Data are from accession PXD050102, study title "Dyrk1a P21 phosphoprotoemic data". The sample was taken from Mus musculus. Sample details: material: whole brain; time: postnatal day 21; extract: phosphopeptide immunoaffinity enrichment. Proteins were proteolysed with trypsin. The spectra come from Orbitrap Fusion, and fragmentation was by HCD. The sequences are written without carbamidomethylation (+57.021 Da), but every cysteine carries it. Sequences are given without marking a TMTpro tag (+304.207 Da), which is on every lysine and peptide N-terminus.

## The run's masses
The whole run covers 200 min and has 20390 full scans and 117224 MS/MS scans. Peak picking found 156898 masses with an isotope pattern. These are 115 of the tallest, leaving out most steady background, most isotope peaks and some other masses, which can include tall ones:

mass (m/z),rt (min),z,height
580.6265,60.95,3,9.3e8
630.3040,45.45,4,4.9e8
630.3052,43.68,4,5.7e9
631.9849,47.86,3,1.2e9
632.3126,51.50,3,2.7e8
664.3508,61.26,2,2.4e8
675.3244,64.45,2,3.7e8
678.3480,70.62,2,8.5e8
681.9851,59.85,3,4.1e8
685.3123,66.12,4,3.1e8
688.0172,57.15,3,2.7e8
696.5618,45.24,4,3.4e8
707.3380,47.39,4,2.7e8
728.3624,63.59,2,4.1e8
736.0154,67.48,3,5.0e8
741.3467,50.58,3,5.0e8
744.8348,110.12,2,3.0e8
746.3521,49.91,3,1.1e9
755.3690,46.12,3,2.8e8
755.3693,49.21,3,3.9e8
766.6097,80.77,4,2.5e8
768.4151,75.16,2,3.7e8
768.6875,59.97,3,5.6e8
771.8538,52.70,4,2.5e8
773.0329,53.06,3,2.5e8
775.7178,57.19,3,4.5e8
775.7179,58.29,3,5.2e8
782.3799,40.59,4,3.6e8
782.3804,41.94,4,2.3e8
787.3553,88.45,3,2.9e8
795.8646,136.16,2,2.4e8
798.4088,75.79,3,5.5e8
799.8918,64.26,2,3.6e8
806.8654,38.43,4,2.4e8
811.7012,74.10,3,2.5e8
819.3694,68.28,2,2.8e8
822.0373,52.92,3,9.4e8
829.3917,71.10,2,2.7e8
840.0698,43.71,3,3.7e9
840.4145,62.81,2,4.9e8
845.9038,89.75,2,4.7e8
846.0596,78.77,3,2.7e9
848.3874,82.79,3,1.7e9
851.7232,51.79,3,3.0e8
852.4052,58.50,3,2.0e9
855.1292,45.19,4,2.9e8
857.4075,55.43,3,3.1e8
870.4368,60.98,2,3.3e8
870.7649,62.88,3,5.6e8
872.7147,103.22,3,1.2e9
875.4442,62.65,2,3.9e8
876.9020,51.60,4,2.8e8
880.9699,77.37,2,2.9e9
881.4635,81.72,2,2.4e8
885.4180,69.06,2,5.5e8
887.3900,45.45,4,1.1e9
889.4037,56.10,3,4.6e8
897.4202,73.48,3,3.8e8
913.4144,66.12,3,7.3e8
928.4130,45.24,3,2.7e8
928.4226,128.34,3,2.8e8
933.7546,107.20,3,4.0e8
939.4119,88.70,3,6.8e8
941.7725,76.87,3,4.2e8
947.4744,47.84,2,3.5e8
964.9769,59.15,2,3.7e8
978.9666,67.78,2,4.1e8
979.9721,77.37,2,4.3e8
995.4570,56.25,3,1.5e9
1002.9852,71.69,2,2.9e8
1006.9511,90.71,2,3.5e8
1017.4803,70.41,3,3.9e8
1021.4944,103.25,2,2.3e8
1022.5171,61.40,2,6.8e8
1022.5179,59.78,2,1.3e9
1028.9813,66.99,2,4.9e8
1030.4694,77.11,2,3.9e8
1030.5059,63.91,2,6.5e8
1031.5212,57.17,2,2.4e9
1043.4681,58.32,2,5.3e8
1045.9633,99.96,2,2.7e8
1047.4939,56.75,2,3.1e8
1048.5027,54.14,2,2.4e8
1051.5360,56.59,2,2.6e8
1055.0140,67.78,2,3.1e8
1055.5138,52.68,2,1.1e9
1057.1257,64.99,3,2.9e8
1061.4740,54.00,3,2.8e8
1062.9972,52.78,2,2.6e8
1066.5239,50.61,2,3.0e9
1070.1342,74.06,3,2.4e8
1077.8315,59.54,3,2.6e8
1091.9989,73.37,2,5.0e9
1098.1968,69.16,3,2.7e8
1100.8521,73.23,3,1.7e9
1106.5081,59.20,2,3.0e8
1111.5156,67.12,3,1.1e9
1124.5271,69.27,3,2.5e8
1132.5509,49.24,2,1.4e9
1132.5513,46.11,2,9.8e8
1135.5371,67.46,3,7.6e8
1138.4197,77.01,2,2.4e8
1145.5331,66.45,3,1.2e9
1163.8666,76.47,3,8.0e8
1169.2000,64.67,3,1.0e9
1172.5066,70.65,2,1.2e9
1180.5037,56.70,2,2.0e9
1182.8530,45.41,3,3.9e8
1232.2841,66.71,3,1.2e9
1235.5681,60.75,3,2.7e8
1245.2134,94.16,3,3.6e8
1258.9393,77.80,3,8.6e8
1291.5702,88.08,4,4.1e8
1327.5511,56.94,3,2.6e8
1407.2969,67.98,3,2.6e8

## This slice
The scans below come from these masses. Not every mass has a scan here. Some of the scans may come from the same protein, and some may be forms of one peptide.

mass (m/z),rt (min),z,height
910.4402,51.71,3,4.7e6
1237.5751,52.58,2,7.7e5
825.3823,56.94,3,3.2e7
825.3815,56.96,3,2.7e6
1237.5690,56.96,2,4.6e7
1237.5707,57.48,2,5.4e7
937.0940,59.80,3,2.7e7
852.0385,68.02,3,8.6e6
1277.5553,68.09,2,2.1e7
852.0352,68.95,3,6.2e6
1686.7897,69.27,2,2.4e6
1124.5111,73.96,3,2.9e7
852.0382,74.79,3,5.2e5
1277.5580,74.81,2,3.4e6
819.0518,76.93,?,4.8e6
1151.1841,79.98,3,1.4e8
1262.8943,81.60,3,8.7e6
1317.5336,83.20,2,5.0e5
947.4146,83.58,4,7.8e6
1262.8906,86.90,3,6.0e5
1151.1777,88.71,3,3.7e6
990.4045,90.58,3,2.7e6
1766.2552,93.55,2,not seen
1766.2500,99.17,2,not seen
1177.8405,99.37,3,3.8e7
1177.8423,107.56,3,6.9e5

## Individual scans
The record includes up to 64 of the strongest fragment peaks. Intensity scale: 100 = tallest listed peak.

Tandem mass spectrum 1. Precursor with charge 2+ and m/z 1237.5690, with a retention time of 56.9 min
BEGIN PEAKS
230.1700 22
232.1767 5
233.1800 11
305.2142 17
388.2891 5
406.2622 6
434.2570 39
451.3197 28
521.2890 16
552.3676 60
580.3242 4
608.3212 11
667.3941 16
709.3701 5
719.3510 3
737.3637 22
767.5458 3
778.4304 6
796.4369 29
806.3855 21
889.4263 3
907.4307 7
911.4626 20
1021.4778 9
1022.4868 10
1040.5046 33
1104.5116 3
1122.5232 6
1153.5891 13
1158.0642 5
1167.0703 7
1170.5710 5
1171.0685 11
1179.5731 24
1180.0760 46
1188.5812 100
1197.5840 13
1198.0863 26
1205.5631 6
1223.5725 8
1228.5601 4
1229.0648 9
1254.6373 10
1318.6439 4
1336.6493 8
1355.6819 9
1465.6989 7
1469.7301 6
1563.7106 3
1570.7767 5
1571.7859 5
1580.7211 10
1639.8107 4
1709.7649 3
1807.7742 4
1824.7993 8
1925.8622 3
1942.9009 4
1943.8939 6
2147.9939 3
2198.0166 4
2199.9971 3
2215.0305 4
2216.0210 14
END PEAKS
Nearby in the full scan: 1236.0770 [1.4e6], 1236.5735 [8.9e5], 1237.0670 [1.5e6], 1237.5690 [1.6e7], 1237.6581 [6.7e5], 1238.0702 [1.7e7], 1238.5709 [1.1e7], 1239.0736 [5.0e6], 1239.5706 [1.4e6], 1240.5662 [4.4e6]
Fragment matches: 451.3197: y1+; 552.3676: y2+; 667.3941: y3+; 796.4369: y4+; 911.4626: y5+; 1040.5046: y6+; 1153.5891: y7+; 1254.6373: y8+; 1355.6819: y9+; 1469.7301: y10+; 1570.7767: y11+; 434.2570: b1+; 521.2890: b2+; 608.3212: b3+; 737.3637: b4+; 778.4304: y4-H2O+; 1022.4868: y6-H2O+; 1639.8107: y12-H3PO4+; 1942.9009: y15-H3PO4+; 719.3510: b4-H2O+; 806.3855: b5-H3PO4+; 907.4307: b6-H3PO4+; 1021.4778: b7-H3PO4+; 1122.5232: b8-H3PO4+; 1223.5725: b9-H3PO4+; 1336.6493: b10-H3PO4+; 1465.6989: b11-H3PO4+; 1580.7211: b12-H3PO4+; 1709.7649: b13-H3PO4+; 1824.7993: b14-H3PO4+; 406.2622: a1+; 580.3242: a3+; 709.3701: a4+; 1188.5812: prec-H3PO4++; 1228.5601: prec-H2O++; 1229.0648: prec-NH3++; 305.2142: cleaved tag; 1571.7859: y11+ M+1; 1943.8939: y15-H3PO4+ M+1
ID: ESSES[+79.9663]TNTTIEDEDTK
How sure: fairly high

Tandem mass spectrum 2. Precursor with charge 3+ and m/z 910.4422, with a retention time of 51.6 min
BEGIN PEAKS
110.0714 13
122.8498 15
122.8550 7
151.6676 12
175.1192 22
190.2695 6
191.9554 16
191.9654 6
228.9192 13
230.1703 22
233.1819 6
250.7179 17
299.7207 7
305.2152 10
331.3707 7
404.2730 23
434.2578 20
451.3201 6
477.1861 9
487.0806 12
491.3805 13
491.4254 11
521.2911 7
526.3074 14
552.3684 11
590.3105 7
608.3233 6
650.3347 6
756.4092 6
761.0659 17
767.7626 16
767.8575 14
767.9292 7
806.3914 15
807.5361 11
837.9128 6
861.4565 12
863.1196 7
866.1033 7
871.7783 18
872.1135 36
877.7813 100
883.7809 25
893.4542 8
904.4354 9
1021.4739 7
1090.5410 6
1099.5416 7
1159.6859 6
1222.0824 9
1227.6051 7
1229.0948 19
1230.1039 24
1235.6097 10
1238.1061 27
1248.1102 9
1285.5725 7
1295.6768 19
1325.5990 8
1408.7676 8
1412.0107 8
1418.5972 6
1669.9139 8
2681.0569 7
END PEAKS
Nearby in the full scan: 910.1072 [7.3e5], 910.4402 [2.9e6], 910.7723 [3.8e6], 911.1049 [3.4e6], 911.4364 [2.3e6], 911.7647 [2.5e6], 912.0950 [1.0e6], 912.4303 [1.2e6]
Compared with scan 1, the neutral mass is about 255.18 Da heavier. Shared peaks include scan 1's b1+, b2+ and b3+. Shifted by that mass: that scan's y2+ to 807.5361 (y4+ here), y6+ to 1295.6768 (y8+ here), y7+ to 1408.7676 (y9+ here).
Fragment matches: 175.1192: y1+; 807.5361: y4+; 404.2730: y4++; 526.3074: y6++; 1295.6768: y8+; 1408.7676: y9+; 434.2578: b1+; 521.2911: b2+; 608.3233: b3+; 1099.5416: y17-H3PO4++; 590.3105: b3-H2O+; 806.3914: b5-H3PO4+; 1021.4739: b7-H3PO4+; 877.7813: prec-H3PO4+++; 904.4354: prec-H2O+++; 305.2152: cleaved tag
ID: ESSES[+79.9663]TNTTIEDEDTKVR
How sure: medium
Also possible: ESSEST[+79.9663]NTTIEDEDTKVR, very low; ESSESTNTT[+79.9663]IEDEDTKVR, very low
The peaks do not settle the modification site.

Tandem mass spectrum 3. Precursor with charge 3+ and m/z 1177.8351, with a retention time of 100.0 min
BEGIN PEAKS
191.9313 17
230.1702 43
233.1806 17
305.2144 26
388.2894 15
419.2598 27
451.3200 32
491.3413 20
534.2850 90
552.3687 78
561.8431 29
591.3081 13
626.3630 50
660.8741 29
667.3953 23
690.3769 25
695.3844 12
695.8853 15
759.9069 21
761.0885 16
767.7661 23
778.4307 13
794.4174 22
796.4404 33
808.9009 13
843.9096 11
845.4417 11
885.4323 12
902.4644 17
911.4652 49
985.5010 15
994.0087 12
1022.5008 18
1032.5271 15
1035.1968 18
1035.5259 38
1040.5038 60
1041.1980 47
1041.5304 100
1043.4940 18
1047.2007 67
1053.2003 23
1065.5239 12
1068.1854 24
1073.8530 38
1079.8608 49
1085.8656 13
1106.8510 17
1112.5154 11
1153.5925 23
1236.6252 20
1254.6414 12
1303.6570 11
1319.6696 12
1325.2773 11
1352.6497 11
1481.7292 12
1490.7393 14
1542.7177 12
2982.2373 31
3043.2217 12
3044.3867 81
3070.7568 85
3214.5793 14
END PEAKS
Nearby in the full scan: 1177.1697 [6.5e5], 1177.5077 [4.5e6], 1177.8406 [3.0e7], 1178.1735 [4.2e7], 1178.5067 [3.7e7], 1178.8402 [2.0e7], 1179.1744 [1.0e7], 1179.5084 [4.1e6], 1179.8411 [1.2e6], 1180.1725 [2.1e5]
Fragment matches: 451.3200: y1+; 552.3687: y2+; 667.3953: y3+; 796.4404: y4+; 911.4652: y5+; 1040.5038: y6+; 1153.5925: y7+; 1254.6414: y8+; 419.2598: b1+; 534.2850: b2+; 591.3081: b3+; 690.3769: b4+; 561.8431: b5++; 626.3630: b6++; 778.4307: y4-H2O+; 1022.5008: y6-H2O+; 1236.6252: y8-H2O+; 660.8741: b7-H3PO4++; 808.9009: b9-H3PO4++; 305.2144: cleaved tag
ID: NDGVKES[+79.9663]S[+79.9663]ES[+79.9663]T[+79.9663]NTTIEDEDTK
How sure: very low
Also possible: NDGVKES[+79.9663]S[+79.9663]ES[+79.9663]TNT[+79.9663]TIEDEDTK, very low; NDGVKES[+79.9663]S[+79.9663]EST[+79.9663]NT[+79.9663]TIEDEDTK, very low; NDGVKES[+79.9663]S[+79.9663]ES[+79.9663]TNTT[+79.9663]IEDEDTK, very low
The peaks do not settle the modification site.

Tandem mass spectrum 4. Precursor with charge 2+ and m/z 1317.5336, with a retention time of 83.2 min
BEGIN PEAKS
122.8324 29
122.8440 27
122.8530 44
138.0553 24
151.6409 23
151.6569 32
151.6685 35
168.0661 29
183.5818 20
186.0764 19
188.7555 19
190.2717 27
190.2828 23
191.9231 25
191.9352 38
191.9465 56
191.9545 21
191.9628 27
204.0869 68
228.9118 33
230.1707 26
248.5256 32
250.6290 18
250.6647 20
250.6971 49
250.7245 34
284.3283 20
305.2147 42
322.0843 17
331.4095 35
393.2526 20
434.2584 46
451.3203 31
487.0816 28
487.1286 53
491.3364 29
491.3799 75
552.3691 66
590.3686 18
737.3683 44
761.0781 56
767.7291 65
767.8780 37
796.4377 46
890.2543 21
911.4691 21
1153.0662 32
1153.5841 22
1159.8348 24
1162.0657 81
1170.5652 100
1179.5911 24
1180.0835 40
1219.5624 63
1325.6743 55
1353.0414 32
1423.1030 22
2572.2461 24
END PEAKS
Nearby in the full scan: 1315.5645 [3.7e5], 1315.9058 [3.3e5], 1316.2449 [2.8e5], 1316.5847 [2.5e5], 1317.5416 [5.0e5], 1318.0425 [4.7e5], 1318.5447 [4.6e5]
Fragment matches: 451.3203: y1+; 552.3691: y2+; 796.4377: y4+; 911.4691: y5+; 1153.5841: y7+; 434.2584: b1+; 737.3683: b4+; 305.2147: cleaved tag
ID: ESSES[+79.9663]TNT[+79.9663]T[+79.9663]IEDEDTK
How sure: very low
Also possible: ESSES[+79.9663]T[+79.9663]NTT[+79.9663]IEDEDTK, very low; ESSES[+79.9663]T[+79.9663]NT[+79.9663]TIEDEDTK, very low
The peaks do not settle the modification site.

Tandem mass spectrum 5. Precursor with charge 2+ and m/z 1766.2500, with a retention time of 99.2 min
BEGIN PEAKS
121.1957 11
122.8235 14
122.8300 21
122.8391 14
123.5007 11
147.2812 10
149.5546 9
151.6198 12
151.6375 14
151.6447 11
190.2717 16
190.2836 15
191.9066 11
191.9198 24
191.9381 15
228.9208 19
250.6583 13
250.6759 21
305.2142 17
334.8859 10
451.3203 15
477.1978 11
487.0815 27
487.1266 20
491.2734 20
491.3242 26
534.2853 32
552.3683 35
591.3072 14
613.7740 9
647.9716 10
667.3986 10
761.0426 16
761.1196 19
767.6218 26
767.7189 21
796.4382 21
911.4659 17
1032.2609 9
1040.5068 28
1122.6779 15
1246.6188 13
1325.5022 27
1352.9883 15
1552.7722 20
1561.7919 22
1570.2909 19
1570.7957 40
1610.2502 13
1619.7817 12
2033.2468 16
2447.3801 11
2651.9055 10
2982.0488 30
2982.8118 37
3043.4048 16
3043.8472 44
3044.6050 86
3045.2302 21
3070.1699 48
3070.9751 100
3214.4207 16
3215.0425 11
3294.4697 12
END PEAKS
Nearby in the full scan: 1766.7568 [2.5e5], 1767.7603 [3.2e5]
Fragment matches: 451.3203: y1+; 552.3683: y2+; 667.3986: y3+; 796.4382: y4+; 911.4659: y5+; 1040.5068: y6+; 534.2853: b2+; 591.3072: b3+; 1122.6779: b5+; 1552.7722: y11-H3PO4+; 305.2142: cleaved tag
ID: NDGVKES[+79.9663]S[+79.9663]ES[+79.9663]TNTT[+79.9663]IEDEDTK
How sure: very low
Also possible: NDGVKES[+79.9663]S[+79.9663]ES[+79.9663]TNT[+79.9663]TIEDEDTK, very low; NDGVKES[+79.9663]S[+79.9663]ES[+79.9663]T[+79.9663]NTTIEDEDTK, very low
The peaks do not settle the modification site.

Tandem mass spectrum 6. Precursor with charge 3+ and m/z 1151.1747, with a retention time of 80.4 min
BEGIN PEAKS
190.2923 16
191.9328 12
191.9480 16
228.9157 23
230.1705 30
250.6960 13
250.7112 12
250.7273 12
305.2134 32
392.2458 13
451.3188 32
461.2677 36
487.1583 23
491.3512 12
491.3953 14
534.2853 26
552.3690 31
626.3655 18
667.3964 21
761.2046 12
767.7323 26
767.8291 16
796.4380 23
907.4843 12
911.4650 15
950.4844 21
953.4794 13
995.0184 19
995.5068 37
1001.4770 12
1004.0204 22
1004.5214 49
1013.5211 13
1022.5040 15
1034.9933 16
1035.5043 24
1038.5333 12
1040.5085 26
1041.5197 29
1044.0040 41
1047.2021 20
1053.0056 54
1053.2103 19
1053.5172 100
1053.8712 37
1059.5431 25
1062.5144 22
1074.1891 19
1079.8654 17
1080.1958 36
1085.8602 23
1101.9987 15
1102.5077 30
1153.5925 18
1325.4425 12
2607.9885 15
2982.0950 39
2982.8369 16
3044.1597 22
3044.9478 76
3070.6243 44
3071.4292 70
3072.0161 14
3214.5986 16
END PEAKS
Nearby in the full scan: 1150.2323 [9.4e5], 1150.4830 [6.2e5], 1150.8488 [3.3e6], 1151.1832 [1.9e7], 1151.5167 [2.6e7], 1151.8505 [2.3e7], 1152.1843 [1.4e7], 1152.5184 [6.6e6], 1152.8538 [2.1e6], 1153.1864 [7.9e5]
Fragment matches: 451.3188: y1+; 552.3690: y2+; 667.3964: y3+; 796.4380: y4+; 911.4650: y5+; 1040.5085: y6+; 1153.5925: y7+; 534.2853: b2+; 626.3655: b6++; 1022.5040: y6-H2O+; 305.2134: cleaved tag; 1041.5197: y6+ M+1
ID: NDGVKES[+79.9663]S[+79.9663]ES[+79.9663]TNTTIEDEDTK
How sure: very low
Also possible: NDGVKESS[+79.9663]ES[+79.9663]T[+79.9663]NTTIEDEDTK, very low; NDGVKESS[+79.9663]ES[+79.9663]TNT[+79.9663]TIEDEDTK, very low; NDGVKES[+79.9663]S[+79.9663]EST[+79.9663]NTTIEDEDTK, very low
The peaks do not settle the modification site.

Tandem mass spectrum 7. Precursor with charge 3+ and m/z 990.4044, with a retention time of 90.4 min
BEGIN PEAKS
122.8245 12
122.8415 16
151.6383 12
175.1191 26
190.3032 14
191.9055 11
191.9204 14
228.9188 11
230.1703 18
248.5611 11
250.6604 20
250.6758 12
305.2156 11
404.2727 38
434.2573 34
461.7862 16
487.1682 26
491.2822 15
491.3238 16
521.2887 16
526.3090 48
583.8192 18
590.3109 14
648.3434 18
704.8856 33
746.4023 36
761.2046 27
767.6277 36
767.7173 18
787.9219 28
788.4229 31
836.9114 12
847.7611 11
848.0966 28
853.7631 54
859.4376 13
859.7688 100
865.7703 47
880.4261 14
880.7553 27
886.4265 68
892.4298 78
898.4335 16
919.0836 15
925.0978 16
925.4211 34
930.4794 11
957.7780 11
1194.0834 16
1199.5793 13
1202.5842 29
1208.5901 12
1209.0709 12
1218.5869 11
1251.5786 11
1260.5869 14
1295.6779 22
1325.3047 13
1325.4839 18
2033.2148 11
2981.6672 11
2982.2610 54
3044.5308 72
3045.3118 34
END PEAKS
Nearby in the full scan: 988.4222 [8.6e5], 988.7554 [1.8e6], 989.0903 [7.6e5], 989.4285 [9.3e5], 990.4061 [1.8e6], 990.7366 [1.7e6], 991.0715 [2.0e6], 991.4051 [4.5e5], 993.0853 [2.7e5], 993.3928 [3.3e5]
Fragment matches: 175.1191: y1+; 404.2727: y4++; 461.7862: y5++; 526.3090: y6++; 583.8192: y7++; 1295.6779: y8+; 648.3434: y8++; 704.8856: y9++; 434.2573: b1+; 521.2887: b2+; 746.4023: y10-H3PO4++; 836.9114: y11-H3PO4++; 590.3109: b3-H3PO4+; 305.2156: cleaved tag
ID: ESS[+79.9663]ES[+79.9663]TNT[+79.9663]T[+79.9663]IEDEDTKVR
How sure: low
Also possible: ESS[+79.9663]EST[+79.9663]NT[+79.9663]T[+79.9663]IEDEDTKVR, very low; ESSES[+79.9663]T[+79.9663]NT[+79.9663]T[+79.9663]IEDEDTKVR, very low; ESS[+79.9663]ES[+79.9663]T[+79.9663]NTT[+79.9663]IEDEDTKVR, very low
The peaks do not settle the modification site.

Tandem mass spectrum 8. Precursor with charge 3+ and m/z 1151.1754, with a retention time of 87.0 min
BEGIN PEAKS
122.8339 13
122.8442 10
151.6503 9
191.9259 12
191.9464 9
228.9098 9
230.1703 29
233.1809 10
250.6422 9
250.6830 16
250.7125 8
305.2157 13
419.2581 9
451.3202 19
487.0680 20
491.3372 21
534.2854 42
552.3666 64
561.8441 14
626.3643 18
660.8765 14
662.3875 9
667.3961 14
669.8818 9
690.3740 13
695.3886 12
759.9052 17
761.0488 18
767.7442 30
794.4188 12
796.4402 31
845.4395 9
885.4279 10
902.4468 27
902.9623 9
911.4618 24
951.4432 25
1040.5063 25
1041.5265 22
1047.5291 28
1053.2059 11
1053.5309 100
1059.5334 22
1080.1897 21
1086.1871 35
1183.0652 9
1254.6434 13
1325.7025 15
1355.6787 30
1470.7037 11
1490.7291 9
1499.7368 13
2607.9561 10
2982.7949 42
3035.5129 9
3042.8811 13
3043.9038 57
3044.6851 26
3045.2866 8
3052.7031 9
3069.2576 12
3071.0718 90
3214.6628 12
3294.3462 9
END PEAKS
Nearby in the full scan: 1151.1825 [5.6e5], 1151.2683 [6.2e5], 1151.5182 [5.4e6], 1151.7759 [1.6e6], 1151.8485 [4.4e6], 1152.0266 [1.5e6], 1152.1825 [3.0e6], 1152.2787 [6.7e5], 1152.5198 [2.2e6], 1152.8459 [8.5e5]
Fragment matches: 451.3202: y1+; 552.3666: y2+; 667.3961: y3+; 796.4402: y4+; 911.4618: y5+; 1040.5063: y6+; 1254.6434: y8+; 1355.6787: y9+; 419.2581: b1+; 534.2854: b2+; 690.3740: b4+; 561.8441: b5++; 626.3643: b6++; 660.8765: b7-H3PO4++; 305.2157: cleaved tag
ID: NDGVKES[+79.9663]S[+79.9663]ES[+79.9663]TNTTIEDEDTK
How sure: very low
Also possible: NDGVKES[+79.9663]SES[+79.9663]T[+79.9663]NTTIEDEDTK, very low; NDGVKES[+79.9663]S[+79.9663]EST[+79.9663]NTTIEDEDTK, very low; NDGVKESS[+79.9663]ES[+79.9663]T[+79.9663]NTTIEDEDTK, very low
The peaks do not settle the modification site.

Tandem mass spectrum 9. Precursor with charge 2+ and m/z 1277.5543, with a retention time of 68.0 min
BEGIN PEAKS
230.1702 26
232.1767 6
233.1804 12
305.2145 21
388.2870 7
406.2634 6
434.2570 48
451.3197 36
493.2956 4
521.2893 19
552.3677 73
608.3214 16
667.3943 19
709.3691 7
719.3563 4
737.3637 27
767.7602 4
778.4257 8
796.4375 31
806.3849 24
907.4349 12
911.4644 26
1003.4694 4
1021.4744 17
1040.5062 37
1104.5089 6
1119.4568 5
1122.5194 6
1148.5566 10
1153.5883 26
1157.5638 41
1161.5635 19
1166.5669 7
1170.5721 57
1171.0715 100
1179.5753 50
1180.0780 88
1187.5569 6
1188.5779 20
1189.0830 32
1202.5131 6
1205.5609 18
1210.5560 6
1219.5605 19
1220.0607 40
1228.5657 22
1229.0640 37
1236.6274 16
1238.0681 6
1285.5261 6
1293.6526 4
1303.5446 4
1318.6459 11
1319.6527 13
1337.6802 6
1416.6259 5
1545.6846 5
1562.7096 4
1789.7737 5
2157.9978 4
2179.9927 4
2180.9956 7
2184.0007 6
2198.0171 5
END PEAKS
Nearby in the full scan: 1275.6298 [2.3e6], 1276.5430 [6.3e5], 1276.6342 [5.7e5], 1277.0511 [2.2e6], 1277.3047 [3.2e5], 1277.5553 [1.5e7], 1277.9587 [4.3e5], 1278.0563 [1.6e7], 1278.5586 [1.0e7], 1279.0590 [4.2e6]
Relative to scan 1, the neutral mass is about 79.97 Da heavier. Recurring here: scan 1's b4+, y1+, y2+, y3+, y4+, y5+, y6+ and y7+.
Fragment matches: 451.3197: y1+; 552.3677: y2+; 667.3943: y3+; 796.4375: y4+; 911.4644: y5+; 1040.5062: y6+; 1153.5883: y7+; 434.2570: b1+; 521.2893: b2+; 608.3214: b3+; 737.3637: b4+; 1119.4568: b7+; 778.4257: y4-H2O+; 1236.6274: y8-H3PO4+; 1337.6802: y9-H3PO4+; 719.3563: b4-H2O+; 806.3849: b5-H3PO4+; 907.4349: b6-H3PO4+; 1021.4744: b7-H3PO4+; 1122.5194: b8-H3PO4+; 1303.5446: b9-H3PO4+; 1416.6259: b10-H3PO4+; 406.2634: a1+; 493.2956: a2+; 709.3691: a4+; 1228.5657: prec-H3PO4++; 305.2145: cleaved tag; 1229.0640: prec-H3PO4++ M+1
ID: ESSES[+79.9663]TNTT[+79.9663]IEDEDTK
How sure: fairly high
Also possible: ESSEST[+79.9663]NTT[+79.9663]IEDEDTK, very low
The peaks do not settle the modification site.

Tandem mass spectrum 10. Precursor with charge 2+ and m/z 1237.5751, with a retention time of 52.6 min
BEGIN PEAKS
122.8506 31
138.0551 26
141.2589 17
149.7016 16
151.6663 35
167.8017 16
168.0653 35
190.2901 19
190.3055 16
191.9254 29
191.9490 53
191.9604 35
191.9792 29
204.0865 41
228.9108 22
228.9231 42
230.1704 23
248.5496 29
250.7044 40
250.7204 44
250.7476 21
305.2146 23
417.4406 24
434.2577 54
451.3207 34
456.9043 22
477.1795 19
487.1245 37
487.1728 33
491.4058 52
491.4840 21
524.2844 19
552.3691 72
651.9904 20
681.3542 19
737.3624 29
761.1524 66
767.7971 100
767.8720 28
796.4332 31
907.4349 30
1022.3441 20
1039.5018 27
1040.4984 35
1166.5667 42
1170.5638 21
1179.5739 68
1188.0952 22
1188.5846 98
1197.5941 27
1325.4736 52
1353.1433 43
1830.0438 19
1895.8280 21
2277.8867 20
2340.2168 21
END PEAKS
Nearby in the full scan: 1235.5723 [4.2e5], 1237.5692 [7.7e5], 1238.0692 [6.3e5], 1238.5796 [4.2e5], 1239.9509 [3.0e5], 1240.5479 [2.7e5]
Fragment matches: 451.3207: y1+; 552.3691: y2+; 796.4332: y4+; 1040.4984: y6+; 434.2577: b1+; 737.3624: b4+; 907.4349: b6-H3PO4+; 1188.5846: prec-H3PO4++; 305.2146: cleaved tag
ID: ESSES[+79.9663]TNTTIEDEDTK
How sure: very low
Also possible: ESSESTNT[+79.9663]TIEDEDTK, very low; ESSESTNTT[+79.9663]IEDEDTK, very low
The peaks do not settle the modification site.

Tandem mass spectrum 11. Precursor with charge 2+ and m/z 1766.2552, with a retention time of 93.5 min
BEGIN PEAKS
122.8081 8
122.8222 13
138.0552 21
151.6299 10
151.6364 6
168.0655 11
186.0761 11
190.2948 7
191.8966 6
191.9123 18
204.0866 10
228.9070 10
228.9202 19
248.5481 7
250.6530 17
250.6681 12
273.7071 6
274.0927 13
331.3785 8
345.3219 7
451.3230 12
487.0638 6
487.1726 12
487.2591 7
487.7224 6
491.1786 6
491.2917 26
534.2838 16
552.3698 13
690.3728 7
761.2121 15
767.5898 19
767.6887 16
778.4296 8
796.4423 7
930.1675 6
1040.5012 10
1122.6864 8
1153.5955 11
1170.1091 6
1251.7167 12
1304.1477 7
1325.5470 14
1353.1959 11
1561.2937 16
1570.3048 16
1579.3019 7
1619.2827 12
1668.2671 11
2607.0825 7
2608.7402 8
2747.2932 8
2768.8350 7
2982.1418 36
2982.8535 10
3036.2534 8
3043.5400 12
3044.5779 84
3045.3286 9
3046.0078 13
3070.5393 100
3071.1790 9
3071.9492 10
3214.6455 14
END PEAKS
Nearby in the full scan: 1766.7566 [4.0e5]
Fragment matches: 451.3230: y1+; 552.3698: y2+; 796.4423: y4+; 1040.5012: y6+; 1153.5955: y7+; 534.2838: b2+; 690.3728: b4+; 1122.6864: b5+; 1251.7167: b6+; 778.4296: y4-H2O+
ID: NDGVKES[+79.9663]S[+79.9663]ES[+79.9663]TNTT[+79.9663]IEDEDTK
How sure: very low
Also possible: NDGVKES[+79.9663]S[+79.9663]ES[+79.9663]TNT[+79.9663]TIEDEDTK, very low; NDGVKES[+79.9663]S[+79.9663]ES[+79.9663]T[+79.9663]NTTIEDEDTK, very low; NDGVKES[+79.9663]SES[+79.9663]T[+79.9663]NTT[+79.9663]IEDEDTK, very low
The peaks do not settle the modification site.

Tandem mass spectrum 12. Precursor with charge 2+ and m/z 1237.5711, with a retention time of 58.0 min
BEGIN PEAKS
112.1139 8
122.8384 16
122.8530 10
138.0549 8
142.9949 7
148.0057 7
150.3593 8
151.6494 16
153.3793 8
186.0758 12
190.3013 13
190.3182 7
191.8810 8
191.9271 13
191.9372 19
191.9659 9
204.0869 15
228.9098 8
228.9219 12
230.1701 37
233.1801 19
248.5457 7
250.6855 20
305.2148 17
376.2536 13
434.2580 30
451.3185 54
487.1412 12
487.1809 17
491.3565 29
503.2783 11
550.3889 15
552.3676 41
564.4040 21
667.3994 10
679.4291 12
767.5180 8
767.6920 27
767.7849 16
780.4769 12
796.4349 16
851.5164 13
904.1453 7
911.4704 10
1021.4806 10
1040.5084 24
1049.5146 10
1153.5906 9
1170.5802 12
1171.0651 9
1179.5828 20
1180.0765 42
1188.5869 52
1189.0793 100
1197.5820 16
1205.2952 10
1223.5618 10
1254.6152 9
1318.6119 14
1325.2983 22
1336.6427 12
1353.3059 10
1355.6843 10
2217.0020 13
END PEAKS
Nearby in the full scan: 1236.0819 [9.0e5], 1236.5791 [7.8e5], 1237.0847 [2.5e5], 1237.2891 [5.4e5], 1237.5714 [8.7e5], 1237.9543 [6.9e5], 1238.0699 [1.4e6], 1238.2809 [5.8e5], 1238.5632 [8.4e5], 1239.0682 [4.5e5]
Fragment matches: 451.3185: y1+; 552.3676: y2+; 667.3994: y3+; 796.4349: y4+; 911.4704: y5+; 1040.5084: y6+; 1153.5906: y7+; 1355.6843: y9+; 434.2580: b1+; 503.2783: b2-H3PO4+; 1021.4806: b7-H3PO4+; 1223.5618: b9-H3PO4+; 1336.6427: b10-H3PO4+; 1188.5869: prec-H3PO4++; 305.2148: cleaved tag; 1189.0793: prec-H3PO4++ M+1
ID: ES[+79.9663]SESTNTTIEDEDTK
How sure: low
Also possible: ESS[+79.9663]ESTNTTIEDEDTK, very low; ESSES[+79.9663]TNTTIEDEDTK, very low
The peaks do not settle the modification site.

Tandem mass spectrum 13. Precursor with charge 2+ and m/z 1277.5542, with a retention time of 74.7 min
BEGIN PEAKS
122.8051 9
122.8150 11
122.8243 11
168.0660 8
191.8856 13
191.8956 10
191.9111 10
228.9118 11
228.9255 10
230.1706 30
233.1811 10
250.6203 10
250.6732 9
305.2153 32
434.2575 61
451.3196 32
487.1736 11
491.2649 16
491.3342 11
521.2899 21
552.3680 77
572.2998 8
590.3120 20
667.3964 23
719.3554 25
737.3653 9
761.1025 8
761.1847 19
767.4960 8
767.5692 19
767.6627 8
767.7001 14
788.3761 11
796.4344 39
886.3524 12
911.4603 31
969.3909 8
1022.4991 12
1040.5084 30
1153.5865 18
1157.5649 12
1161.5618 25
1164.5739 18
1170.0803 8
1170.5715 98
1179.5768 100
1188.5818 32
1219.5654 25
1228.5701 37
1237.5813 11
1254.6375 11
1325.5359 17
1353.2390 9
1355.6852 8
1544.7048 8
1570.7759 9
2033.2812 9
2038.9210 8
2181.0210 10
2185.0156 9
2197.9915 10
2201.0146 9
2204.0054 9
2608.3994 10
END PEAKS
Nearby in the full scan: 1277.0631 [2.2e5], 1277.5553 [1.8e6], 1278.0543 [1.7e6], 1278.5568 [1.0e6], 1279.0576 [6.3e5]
The same precursor as scan 9, but 7 min later. A modification may sit on another residue here, which would move the fragments between the two sites. The peaks in common include that scan's b2+, y1+, y2+, y3+, y4+, y5+, y6+ and y7+.
Fragment matches: 451.3196: y1+; 552.3680: y2+; 667.3964: y3+; 796.4344: y4+; 911.4603: y5+; 1040.5084: y6+; 1153.5865: y7+; 1254.6375: y8+; 1355.6852: y9+; 1570.7759: y11+; 434.2575: b1+; 521.2899: b2+; 1022.4991: y6-H2O+; 590.3120: b3-H3PO4+; 719.3554: b4-H3PO4+; 886.3524: b5-H3PO4+; 1228.5701: prec-H3PO4++; 305.2153: cleaved tag
ID: ESS[+79.9663]ES[+79.9663]TNTTIEDEDTK
How sure: fairly high
Also possible: ESSES[+79.9663]T[+79.9663]NTTIEDEDTK, very low
The peaks do not settle the modification site.

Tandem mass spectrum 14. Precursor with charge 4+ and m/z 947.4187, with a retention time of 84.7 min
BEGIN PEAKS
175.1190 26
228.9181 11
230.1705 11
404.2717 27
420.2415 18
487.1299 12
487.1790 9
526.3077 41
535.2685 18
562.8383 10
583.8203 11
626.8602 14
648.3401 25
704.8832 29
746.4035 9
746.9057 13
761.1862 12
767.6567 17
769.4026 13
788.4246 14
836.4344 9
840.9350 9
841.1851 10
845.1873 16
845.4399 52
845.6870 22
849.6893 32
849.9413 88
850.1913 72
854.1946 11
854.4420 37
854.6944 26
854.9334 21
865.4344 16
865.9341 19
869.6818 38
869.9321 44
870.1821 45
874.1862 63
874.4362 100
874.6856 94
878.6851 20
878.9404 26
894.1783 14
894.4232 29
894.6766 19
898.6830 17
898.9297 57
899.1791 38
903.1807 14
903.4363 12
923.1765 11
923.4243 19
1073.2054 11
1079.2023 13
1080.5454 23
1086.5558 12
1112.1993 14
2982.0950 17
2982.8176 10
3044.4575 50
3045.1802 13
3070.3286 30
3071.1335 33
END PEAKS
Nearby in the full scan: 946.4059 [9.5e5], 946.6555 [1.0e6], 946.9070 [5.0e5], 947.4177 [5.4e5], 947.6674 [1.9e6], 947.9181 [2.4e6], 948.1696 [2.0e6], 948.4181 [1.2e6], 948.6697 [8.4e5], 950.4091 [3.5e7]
Fragment matches: 175.1190: y1+; 404.2717: y4++; 526.3077: y6++; 583.8203: y7++; 648.3401: y8++; 704.8832: y9++; 746.4035: y10-H3PO4++; 894.4232: y12-NH3++; 746.9057: y10-H3PO4++ M+1
ID: NDGVKES[+79.9663]S[+79.9663]ES[+79.9663]TNTT[+79.9663]IEDEDTKVR
How sure: very low
Also possible: NDGVKES[+79.9663]SES[+79.9663]TNT[+79.9663]T[+79.9663]IEDEDTKVR, very low; NDGVKES[+79.9663]S[+79.9663]ESTNT[+79.9663]T[+79.9663]IEDEDTKVR, very low; NDGVKES[+79.9663]SES[+79.9663]T[+79.9663]NTT[+79.9663]IEDEDTKVR, very low
The peaks do not settle the modification site.

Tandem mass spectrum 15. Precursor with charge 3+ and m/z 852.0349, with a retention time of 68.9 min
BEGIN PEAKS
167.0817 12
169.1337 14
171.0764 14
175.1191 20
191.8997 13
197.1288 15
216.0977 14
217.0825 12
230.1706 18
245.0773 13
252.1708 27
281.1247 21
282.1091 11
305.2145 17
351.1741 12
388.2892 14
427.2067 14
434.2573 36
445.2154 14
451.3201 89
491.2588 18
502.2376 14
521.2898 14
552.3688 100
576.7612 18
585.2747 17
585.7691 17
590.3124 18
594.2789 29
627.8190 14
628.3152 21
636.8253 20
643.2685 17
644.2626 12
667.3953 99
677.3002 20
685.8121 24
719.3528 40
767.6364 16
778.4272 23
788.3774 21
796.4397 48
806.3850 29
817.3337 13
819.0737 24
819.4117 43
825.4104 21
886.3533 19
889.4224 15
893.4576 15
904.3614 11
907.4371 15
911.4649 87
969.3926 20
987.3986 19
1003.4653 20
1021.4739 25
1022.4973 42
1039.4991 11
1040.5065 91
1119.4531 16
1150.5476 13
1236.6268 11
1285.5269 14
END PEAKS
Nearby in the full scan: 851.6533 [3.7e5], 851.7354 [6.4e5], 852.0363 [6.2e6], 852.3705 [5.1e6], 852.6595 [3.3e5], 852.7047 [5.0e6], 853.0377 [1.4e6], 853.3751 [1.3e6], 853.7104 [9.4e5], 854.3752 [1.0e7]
Same neutral mass as scan 13, at another charge, but 6 min earlier. A modification may sit on another residue here, which would move the fragments between the two sites. Recurring here: that scan's b1+, b2+, y1+, y2+, y3+, y4+, y5+ and y6+.
Fragment matches: 451.3201: y1+; 552.3688: y2+; 667.3953: y3+; 796.4397: y4+; 911.4649: y5+; 1040.5065: y6+; 434.2573: b1+; 521.2898: b2+; 817.3337: b4+; 904.3614: b5+; 1119.4531: b7+; 778.4272: y4-H2O+; 893.4576: y5-H2O+; 1022.4973: y6-H2O+; 1236.6268: y8-H3PO4+; 590.3124: b3-H3PO4+; 719.3528: b4-H3PO4+; 806.3850: b5-H3PO4+; 886.3533: b5-H2O+; 907.4371: b6-H3PO4+; 987.3986: b6-H2O+; 1021.4739: b7-H3PO4+; 216.0977: int. TN; 217.0825: int. ES; 245.0773: int. ED; 305.2145: cleaved tag
ID: ESS[+79.9663]ESTNTT[+79.9663]IEDEDTK
How sure: fairly high
Also possible: ESS[+79.9663]ESTNT[+79.9663]TIEDEDTK, very low
The peaks do not settle the modification site.

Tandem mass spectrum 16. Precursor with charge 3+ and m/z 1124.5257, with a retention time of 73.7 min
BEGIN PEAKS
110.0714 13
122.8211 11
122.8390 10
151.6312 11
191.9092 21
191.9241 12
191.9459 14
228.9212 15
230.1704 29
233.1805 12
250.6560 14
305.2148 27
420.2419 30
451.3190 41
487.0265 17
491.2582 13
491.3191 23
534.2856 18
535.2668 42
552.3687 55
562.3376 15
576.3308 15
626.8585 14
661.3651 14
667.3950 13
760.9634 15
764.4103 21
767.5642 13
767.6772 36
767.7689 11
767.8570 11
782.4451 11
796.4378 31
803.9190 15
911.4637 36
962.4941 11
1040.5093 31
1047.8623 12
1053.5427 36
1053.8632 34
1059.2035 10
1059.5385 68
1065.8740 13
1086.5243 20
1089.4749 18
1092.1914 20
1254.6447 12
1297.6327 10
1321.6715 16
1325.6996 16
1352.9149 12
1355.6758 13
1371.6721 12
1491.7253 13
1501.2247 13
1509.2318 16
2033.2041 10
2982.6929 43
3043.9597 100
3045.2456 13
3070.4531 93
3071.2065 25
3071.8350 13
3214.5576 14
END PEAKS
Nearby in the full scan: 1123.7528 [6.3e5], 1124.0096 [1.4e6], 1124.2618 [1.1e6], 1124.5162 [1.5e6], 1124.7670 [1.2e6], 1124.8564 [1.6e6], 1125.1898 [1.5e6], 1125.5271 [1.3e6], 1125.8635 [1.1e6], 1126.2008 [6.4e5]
Fragment matches: 451.3190: y1+; 552.3687: y2+; 667.3950: y3+; 796.4378: y4+; 911.4637: y5+; 1040.5093: y6+; 1254.6447: y8+; 1355.6758: y9+; 534.2856: b2+; 305.2148: cleaved tag
ID: NDGVKES[+79.9663]S[+79.9663]ESTNTTIEDEDTK
How sure: very low
Also possible: NDGVKES[+79.9663]SES[+79.9663]TNTTIEDEDTK, very low; NDGVKESS[+79.9663]ES[+79.9663]TNTTIEDEDTK, very low; NDGVKESS[+79.9663]EST[+79.9663]NTTIEDEDTK, very low
The peaks do not settle the modification site.

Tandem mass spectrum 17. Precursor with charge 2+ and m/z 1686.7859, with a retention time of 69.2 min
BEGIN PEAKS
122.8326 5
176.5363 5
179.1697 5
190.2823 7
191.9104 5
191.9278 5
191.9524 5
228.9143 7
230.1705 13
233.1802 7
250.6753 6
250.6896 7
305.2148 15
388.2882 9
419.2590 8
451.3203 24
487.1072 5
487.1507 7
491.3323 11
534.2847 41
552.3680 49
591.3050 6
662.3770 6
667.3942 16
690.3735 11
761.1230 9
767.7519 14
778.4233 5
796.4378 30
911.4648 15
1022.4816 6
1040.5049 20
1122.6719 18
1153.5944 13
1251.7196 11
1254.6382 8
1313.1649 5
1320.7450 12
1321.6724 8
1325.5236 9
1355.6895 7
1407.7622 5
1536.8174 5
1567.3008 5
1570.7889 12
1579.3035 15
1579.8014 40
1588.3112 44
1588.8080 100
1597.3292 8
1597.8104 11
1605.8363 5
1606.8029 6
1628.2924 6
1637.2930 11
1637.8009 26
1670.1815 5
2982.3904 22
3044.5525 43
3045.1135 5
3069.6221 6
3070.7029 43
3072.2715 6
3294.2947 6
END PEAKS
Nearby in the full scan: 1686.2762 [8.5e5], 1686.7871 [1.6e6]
Fragment matches: 451.3203: y1+; 552.3680: y2+; 667.3942: y3+; 796.4378: y4+; 911.4648: y5+; 1040.5049: y6+; 1153.5944: y7+; 1254.6382: y8+; 1355.6895: y9+; 1570.7889: y11+; 419.2590: b1+; 534.2847: b2+; 591.3050: b3+; 690.3735: b4+; 1122.6719: b5+; 1251.7196: b6+; 778.4233: y4-H2O+; 1320.7450: b7-H3PO4+; 1407.7622: b8-H3PO4+; 1536.8174: b9-H3PO4+; 662.3770: a4+; 1637.2930: prec-H3PO4++; 305.2148: cleaved tag; 1637.8009: prec-H3PO4++ M+1
ID: NDGVKES[+79.9663]SES[+79.9663]TNTTIEDEDTK as its M+1 isotope
How sure: low
Also possible: NDGVKESS[+79.9663]ES[+79.9663]TNTTIEDEDTK as its M+1 isotope, very low
The peaks do not settle the modification site.

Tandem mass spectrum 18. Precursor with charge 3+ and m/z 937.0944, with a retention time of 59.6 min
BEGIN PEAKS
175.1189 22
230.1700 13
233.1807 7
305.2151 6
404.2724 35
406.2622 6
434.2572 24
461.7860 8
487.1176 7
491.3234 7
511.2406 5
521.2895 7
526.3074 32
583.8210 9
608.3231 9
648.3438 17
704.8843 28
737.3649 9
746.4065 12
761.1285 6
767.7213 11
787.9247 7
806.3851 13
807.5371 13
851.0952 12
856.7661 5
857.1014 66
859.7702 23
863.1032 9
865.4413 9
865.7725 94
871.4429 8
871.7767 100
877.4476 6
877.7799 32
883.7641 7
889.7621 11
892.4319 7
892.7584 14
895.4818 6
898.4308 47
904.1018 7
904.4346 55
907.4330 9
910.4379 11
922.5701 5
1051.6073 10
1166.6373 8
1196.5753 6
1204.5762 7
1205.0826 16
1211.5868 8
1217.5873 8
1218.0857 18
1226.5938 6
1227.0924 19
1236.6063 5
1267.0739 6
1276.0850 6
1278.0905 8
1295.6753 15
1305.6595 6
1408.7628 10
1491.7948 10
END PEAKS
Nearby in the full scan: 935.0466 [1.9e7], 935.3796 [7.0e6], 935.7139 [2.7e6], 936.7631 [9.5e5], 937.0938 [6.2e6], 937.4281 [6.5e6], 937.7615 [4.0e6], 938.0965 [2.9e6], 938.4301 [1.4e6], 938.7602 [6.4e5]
Compared with scan 9, this peptide measures about 255.17 Da heavier. Recurring here: that scan's b1+, b2+, b3+ and b4+. Moved by the same mass: scan 9's y2+ to 807.5371 (y4+ here), y3+ to 922.5701 (y5+ here), y4+ to 1051.6073 (y6+ here), y5+ to 1166.6373 (y7+ here), y6+ to 1295.6753 (y8+ here).
Fragment matches: 175.1189: y1+; 807.5371: y4+; 404.2724: y4++; 922.5701: y5+; 461.7860: y5++; 1051.6073: y6+; 526.3074: y6++; 1166.6373: y7+; 583.8210: y7++; 1295.6753: y8+; 648.3438: y8++; 1408.7628: y9+; 704.8843: y9++; 434.2572: b1+; 521.2895: b2+; 608.3231: b3+; 737.3649: b4+; 1491.7948: y10-H3PO4+; 746.4065: y10-H3PO4++; 806.3851: b5-H3PO4+; 907.4330: b6-H3PO4+; 406.2622: a1+; 904.4346: prec-H3PO4+++; 305.2151: cleaved tag
ID: ESSES[+79.9663]TNTT[+79.9663]IEDEDTKVR
How sure: medium
Also possible: ESSEST[+79.9663]NTT[+79.9663]IEDEDTKVR, very low
The peaks do not settle the modification site.

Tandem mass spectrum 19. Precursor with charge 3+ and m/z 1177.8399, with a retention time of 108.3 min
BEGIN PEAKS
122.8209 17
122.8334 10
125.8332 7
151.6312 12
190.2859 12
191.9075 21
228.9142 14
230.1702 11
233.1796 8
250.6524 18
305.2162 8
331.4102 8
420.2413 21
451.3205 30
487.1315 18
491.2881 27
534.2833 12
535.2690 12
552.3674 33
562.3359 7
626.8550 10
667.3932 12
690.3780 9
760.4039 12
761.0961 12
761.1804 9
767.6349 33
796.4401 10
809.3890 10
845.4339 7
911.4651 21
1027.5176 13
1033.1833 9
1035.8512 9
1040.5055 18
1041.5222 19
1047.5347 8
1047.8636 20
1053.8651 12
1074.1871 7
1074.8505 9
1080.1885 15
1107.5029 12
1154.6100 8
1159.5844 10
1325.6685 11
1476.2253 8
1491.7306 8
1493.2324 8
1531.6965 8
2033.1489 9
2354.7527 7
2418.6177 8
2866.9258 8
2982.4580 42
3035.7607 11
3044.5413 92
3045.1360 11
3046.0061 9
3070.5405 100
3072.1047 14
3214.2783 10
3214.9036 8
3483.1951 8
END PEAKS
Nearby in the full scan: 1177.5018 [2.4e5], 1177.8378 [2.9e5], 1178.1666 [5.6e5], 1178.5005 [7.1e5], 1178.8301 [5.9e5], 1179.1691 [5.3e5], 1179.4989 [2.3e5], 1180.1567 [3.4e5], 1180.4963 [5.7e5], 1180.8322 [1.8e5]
Fragment matches: 451.3205: y1+; 552.3674: y2+; 667.3932: y3+; 796.4401: y4+; 911.4651: y5+; 1040.5055: y6+; 534.2833: b2+; 690.3780: b4+; 1531.6965: y10-H3PO4+; 305.2162: cleaved tag
ID: NDGVKES[+79.9663]S[+79.9663]ESTNT[+79.9663]T[+79.9663]IEDEDTK
How sure: very low
Also possible: NDGVKES[+79.9663]SES[+79.9663]TNT[+79.9663]T[+79.9663]IEDEDTK, very low; NDGVKESS[+79.9663]ES[+79.9663]TNT[+79.9663]T[+79.9663]IEDEDTK, very low; NDGVKESSES[+79.9663]T[+79.9663]NT[+79.9663]T[+79.9663]IEDEDTK, very low
The peaks do not settle the modification site.

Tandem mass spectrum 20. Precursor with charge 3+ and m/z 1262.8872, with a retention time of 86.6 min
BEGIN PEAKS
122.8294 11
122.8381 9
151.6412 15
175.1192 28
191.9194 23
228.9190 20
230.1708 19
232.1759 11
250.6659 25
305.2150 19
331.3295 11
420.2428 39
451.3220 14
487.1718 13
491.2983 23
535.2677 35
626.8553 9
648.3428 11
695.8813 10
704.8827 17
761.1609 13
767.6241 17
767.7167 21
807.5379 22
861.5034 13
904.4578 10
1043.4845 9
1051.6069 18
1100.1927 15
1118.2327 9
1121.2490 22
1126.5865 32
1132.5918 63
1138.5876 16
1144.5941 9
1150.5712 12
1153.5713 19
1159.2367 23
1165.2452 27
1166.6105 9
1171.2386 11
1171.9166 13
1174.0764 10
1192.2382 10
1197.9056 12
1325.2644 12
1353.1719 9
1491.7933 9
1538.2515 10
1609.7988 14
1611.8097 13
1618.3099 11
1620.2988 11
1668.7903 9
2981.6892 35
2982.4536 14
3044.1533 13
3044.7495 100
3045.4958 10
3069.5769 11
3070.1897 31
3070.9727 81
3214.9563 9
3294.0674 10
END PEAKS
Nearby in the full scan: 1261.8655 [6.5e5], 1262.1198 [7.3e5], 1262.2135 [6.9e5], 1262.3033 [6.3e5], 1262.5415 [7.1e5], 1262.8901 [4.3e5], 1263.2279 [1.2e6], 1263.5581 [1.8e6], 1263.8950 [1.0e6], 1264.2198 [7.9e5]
Fragment matches: 175.1192: y1+; 807.5379: y4+; 1051.6069: y6+; 648.3428: y8++; 704.8827: y9++; 695.8813: y9-H2O++; 1491.7933: y10-H3PO4+; 305.2150: cleaved tag
ID: NDGVKES[+79.9663]S[+79.9663]ES[+79.9663]TNTT[+79.9663]IEDEDTKVR
How sure: very low
Also possible: NDGVKES[+79.9663]SES[+79.9663]T[+79.9663]NTT[+79.9663]IEDEDTKVR, very low; NDGVKES[+79.9663]S[+79.9663]EST[+79.9663]NTT[+79.9663]IEDEDTKVR, very low; NDGVKES[+79.9663]S[+79.9663]ESTNT[+79.9663]T[+79.9663]IEDEDTKVR, very low
The peaks do not settle the modification site.

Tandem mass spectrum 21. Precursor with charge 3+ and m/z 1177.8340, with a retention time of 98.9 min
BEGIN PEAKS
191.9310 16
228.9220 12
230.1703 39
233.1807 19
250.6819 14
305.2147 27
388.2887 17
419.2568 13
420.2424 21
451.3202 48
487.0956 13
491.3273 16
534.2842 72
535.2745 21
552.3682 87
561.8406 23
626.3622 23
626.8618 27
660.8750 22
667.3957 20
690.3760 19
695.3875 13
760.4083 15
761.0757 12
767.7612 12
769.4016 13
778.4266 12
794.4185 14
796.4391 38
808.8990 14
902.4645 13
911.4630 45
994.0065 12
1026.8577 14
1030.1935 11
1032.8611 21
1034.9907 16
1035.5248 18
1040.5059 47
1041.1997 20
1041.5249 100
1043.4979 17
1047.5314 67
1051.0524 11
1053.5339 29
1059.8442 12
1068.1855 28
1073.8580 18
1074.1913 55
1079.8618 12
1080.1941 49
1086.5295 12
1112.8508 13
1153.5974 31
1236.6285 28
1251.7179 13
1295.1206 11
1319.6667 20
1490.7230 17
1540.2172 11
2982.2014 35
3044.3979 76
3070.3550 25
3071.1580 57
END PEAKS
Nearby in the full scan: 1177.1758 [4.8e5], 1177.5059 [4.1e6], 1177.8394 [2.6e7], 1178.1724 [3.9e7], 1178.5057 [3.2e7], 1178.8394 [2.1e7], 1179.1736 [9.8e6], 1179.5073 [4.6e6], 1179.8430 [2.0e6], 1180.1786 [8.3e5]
Fragment matches: 451.3202: y1+; 552.3682: y2+; 667.3957: y3+; 796.4391: y4+; 911.4630: y5+; 1040.5059: y6+; 1153.5974: y7+; 419.2568: b1+; 534.2842: b2+; 690.3760: b4+; 561.8406: b5++; 1251.7179: b6+; 626.3622: b6++; 778.4266: y4-H2O+; 1236.6285: y8-H3PO4+; 660.8750: b7-H3PO4++; 808.8990: b9-H3PO4++; 305.2147: cleaved tag; 626.8618: b6++ M+1
ID: NDGVKES[+79.9663]S[+79.9663]ES[+79.9663]TNTT[+79.9663]IEDEDTK
How sure: very low
Also possible: NDGVKES[+79.9663]S[+79.9663]EST[+79.9663]NTT[+79.9663]IEDEDTK, very low; NDGVKES[+79.9663]S[+79.9663]ESTNT[+79.9663]T[+79.9663]IEDEDTK, very low
The peaks do not settle the modification site.

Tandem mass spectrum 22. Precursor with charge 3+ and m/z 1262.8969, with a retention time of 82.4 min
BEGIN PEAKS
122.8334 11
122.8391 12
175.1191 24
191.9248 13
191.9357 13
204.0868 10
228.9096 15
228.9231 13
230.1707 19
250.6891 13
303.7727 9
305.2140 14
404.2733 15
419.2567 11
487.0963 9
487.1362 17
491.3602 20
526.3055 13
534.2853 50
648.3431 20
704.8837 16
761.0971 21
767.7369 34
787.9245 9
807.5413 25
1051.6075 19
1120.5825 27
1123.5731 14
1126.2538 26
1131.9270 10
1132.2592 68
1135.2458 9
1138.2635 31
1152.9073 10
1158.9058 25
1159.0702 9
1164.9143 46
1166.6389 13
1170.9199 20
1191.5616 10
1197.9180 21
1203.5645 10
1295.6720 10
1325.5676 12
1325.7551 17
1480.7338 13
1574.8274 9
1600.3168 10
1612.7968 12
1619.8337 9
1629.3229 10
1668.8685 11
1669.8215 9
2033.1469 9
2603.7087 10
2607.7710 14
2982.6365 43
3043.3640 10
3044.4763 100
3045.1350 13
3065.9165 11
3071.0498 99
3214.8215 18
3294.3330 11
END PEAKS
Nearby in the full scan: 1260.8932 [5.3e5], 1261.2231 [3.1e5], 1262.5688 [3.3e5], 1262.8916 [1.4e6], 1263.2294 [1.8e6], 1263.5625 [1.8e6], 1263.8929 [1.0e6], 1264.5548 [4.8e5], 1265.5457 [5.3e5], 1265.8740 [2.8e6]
Fragment matches: 175.1191: y1+; 807.5413: y4+; 404.2733: y4++; 1051.6075: y6+; 526.3055: y6++; 1166.6389: y7+; 1295.6720: y8+; 648.3431: y8++; 704.8837: y9++; 419.2567: b1+; 534.2853: b2+; 305.2140: cleaved tag
ID: NDGVKES[+79.9663]S[+79.9663]ES[+79.9663]TNTT[+79.9663]IEDEDTKVR
How sure: very low
Also possible: NDGVKES[+79.9663]S[+79.9663]ES[+79.9663]T[+79.9663]NTTIEDEDTKVR, very low; NDGVKES[+79.9663]SES[+79.9663]T[+79.9663]NTT[+79.9663]IEDEDTKVR, very low; NDGVKES[+79.9663]S[+79.9663]EST[+79.9663]NTT[+79.9663]IEDEDTKVR, very low
The peaks do not settle the modification site.

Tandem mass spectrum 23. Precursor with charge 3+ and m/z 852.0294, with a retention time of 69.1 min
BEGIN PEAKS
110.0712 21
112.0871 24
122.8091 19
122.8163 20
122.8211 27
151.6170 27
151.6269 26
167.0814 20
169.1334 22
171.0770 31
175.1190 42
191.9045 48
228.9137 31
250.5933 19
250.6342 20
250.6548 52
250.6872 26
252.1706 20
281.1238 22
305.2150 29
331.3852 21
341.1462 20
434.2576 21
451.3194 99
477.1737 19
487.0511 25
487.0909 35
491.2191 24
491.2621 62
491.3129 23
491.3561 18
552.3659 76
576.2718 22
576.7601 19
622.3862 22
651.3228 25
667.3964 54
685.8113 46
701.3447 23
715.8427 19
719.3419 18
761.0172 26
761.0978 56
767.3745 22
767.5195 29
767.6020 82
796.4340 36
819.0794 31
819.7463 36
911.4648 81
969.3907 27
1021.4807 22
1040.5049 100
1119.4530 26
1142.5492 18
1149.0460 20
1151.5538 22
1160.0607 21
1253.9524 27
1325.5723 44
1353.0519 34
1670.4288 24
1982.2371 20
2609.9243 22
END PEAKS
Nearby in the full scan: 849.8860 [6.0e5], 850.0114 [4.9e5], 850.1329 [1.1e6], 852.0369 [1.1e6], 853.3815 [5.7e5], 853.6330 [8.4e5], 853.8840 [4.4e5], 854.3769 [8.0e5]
Fragment matches: 451.3194: y1+; 552.3659: y2+; 667.3964: y3+; 796.4340: y4+; 911.4648: y5+; 1040.5049: y6+; 434.2576: b1+; 1119.4530: b7+; 1021.4807: b7-H3PO4+; 305.2150: cleaved tag
ID: ESS[+79.9663]ESTNTT[+79.9663]IEDEDTK
How sure: very low
Also possible: ES[+79.9663]SESTNTT[+79.9663]IEDEDTK, very low; ESS[+79.9663]ESTNT[+79.9663]TIEDEDTK, very low; ESSES[+79.9663]TNTT[+79.9663]IEDEDTK, very low
The peaks do not settle the modification site.

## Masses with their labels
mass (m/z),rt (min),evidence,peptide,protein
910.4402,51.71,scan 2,ESSES[+79.9663]TNTTIEDEDTKVR (site uncertain),Camk2a
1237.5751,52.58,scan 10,ESSES[+79.9663]TNTTIEDEDTK (only a guess),"Camk2a, if the peptide is right"
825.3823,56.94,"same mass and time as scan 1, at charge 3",ESSES[+79.9663]TNTTIEDEDTK,Camk2a
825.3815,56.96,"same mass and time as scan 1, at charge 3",ESSES[+79.9663]TNTTIEDEDTK,Camk2a
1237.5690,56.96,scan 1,ESSES[+79.9663]TNTTIEDEDTK,Camk2a
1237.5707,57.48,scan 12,ES[+79.9663]SESTNTTIEDEDTK (site uncertain),Camk2a
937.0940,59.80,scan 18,ESSES[+79.9663]TNTT[+79.9663]IEDEDTKVR (site uncertain),Camk2a
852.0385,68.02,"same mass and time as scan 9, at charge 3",ESSES[+79.9663]TNTT[+79.9663]IEDEDTK (site uncertain),Camk2a
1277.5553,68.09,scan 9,ESSES[+79.9663]TNTT[+79.9663]IEDEDTK (site uncertain),Camk2a
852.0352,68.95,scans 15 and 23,ESS[+79.9663]ESTNTT[+79.9663]IEDEDTK (site uncertain),Camk2a
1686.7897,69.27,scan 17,NDGVKES[+79.9663]SES[+79.9663]TNTTIEDEDTK as its M+1 isotope (site uncertain),Camk2a
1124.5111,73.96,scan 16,NDGVKES[+79.9663]S[+79.9663]ESTNTTIEDEDTK (only a guess),"Camk2a, if the peptide is right"
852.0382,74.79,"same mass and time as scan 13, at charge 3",ESS[+79.9663]ES[+79.9663]TNTTIEDEDTK (site uncertain),Camk2a
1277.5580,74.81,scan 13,ESS[+79.9663]ES[+79.9663]TNTTIEDEDTK (site uncertain),Camk2a
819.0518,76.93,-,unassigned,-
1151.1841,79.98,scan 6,NDGVKES[+79.9663]S[+79.9663]ES[+79.9663]TNTTIEDEDTK (only a guess),"Camk2a, if the peptide is right"
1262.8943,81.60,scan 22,NDGVKES[+79.9663]S[+79.9663]ES[+79.9663]TNTT[+79.9663]IEDEDTKVR (only a guess),"Camk2a, if the peptide is right"
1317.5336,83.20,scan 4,ESSES[+79.9663]TNT[+79.9663]T[+79.9663]IEDEDTK (only a guess),"Camk2a, if the peptide is right"
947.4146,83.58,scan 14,NDGVKES[+79.9663]S[+79.9663]ES[+79.9663]TNTT[+79.9663]IEDEDTKVR (only a guess),"Camk2a, if the peptide is right"
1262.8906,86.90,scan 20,NDGVKES[+79.9663]S[+79.9663]ES[+79.9663]TNTT[+79.9663]IEDEDTKVR (only a guess),"Camk2a, if the peptide is right"
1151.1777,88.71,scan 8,NDGVKES[+79.9663]S[+79.9663]ES[+79.9663]TNTTIEDEDTK (only a guess),"Camk2a, if the peptide is right"
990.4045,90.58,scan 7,ESS[+79.9663]ES[+79.9663]TNT[+79.9663]T[+79.9663]IEDEDTKVR (site uncertain),Camk2a
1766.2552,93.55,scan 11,NDGVKES[+79.9663]S[+79.9663]ES[+79.9663]TNTT[+79.9663]IEDEDTK (only a guess),"Camk2a, if the peptide is right"
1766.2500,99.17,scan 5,NDGVKES[+79.9663]S[+79.9663]ES[+79.9663]TNTT[+79.9663]IEDEDTK (site uncertain),Camk2a
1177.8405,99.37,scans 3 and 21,NDGVKES[+79.9663]S[+79.9663]ES[+79.9663]TNTT[+79.9663]IEDEDTK (only a guess),"Camk2a, if the peptide is right"
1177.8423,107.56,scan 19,NDGVKES[+79.9663]S[+79.9663]ESTNT[+79.9663]T[+79.9663]IEDEDTK (only a guess),"Camk2a, if the peptide is right"

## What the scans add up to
- Scans 1, 2, 3, 5, 7, 9, 12, 13, 15, 17 and 18: 3 peptides of Calcium/calmodulin-dependent protein kinase type II subunit alpha (Camk2a, P11798). These scans cover residues 324-346 of its 478 residues. Scans 4, 6, 8, 10, 11, 14, 16, 19, 20, 21, 22 and 23 may belong here too.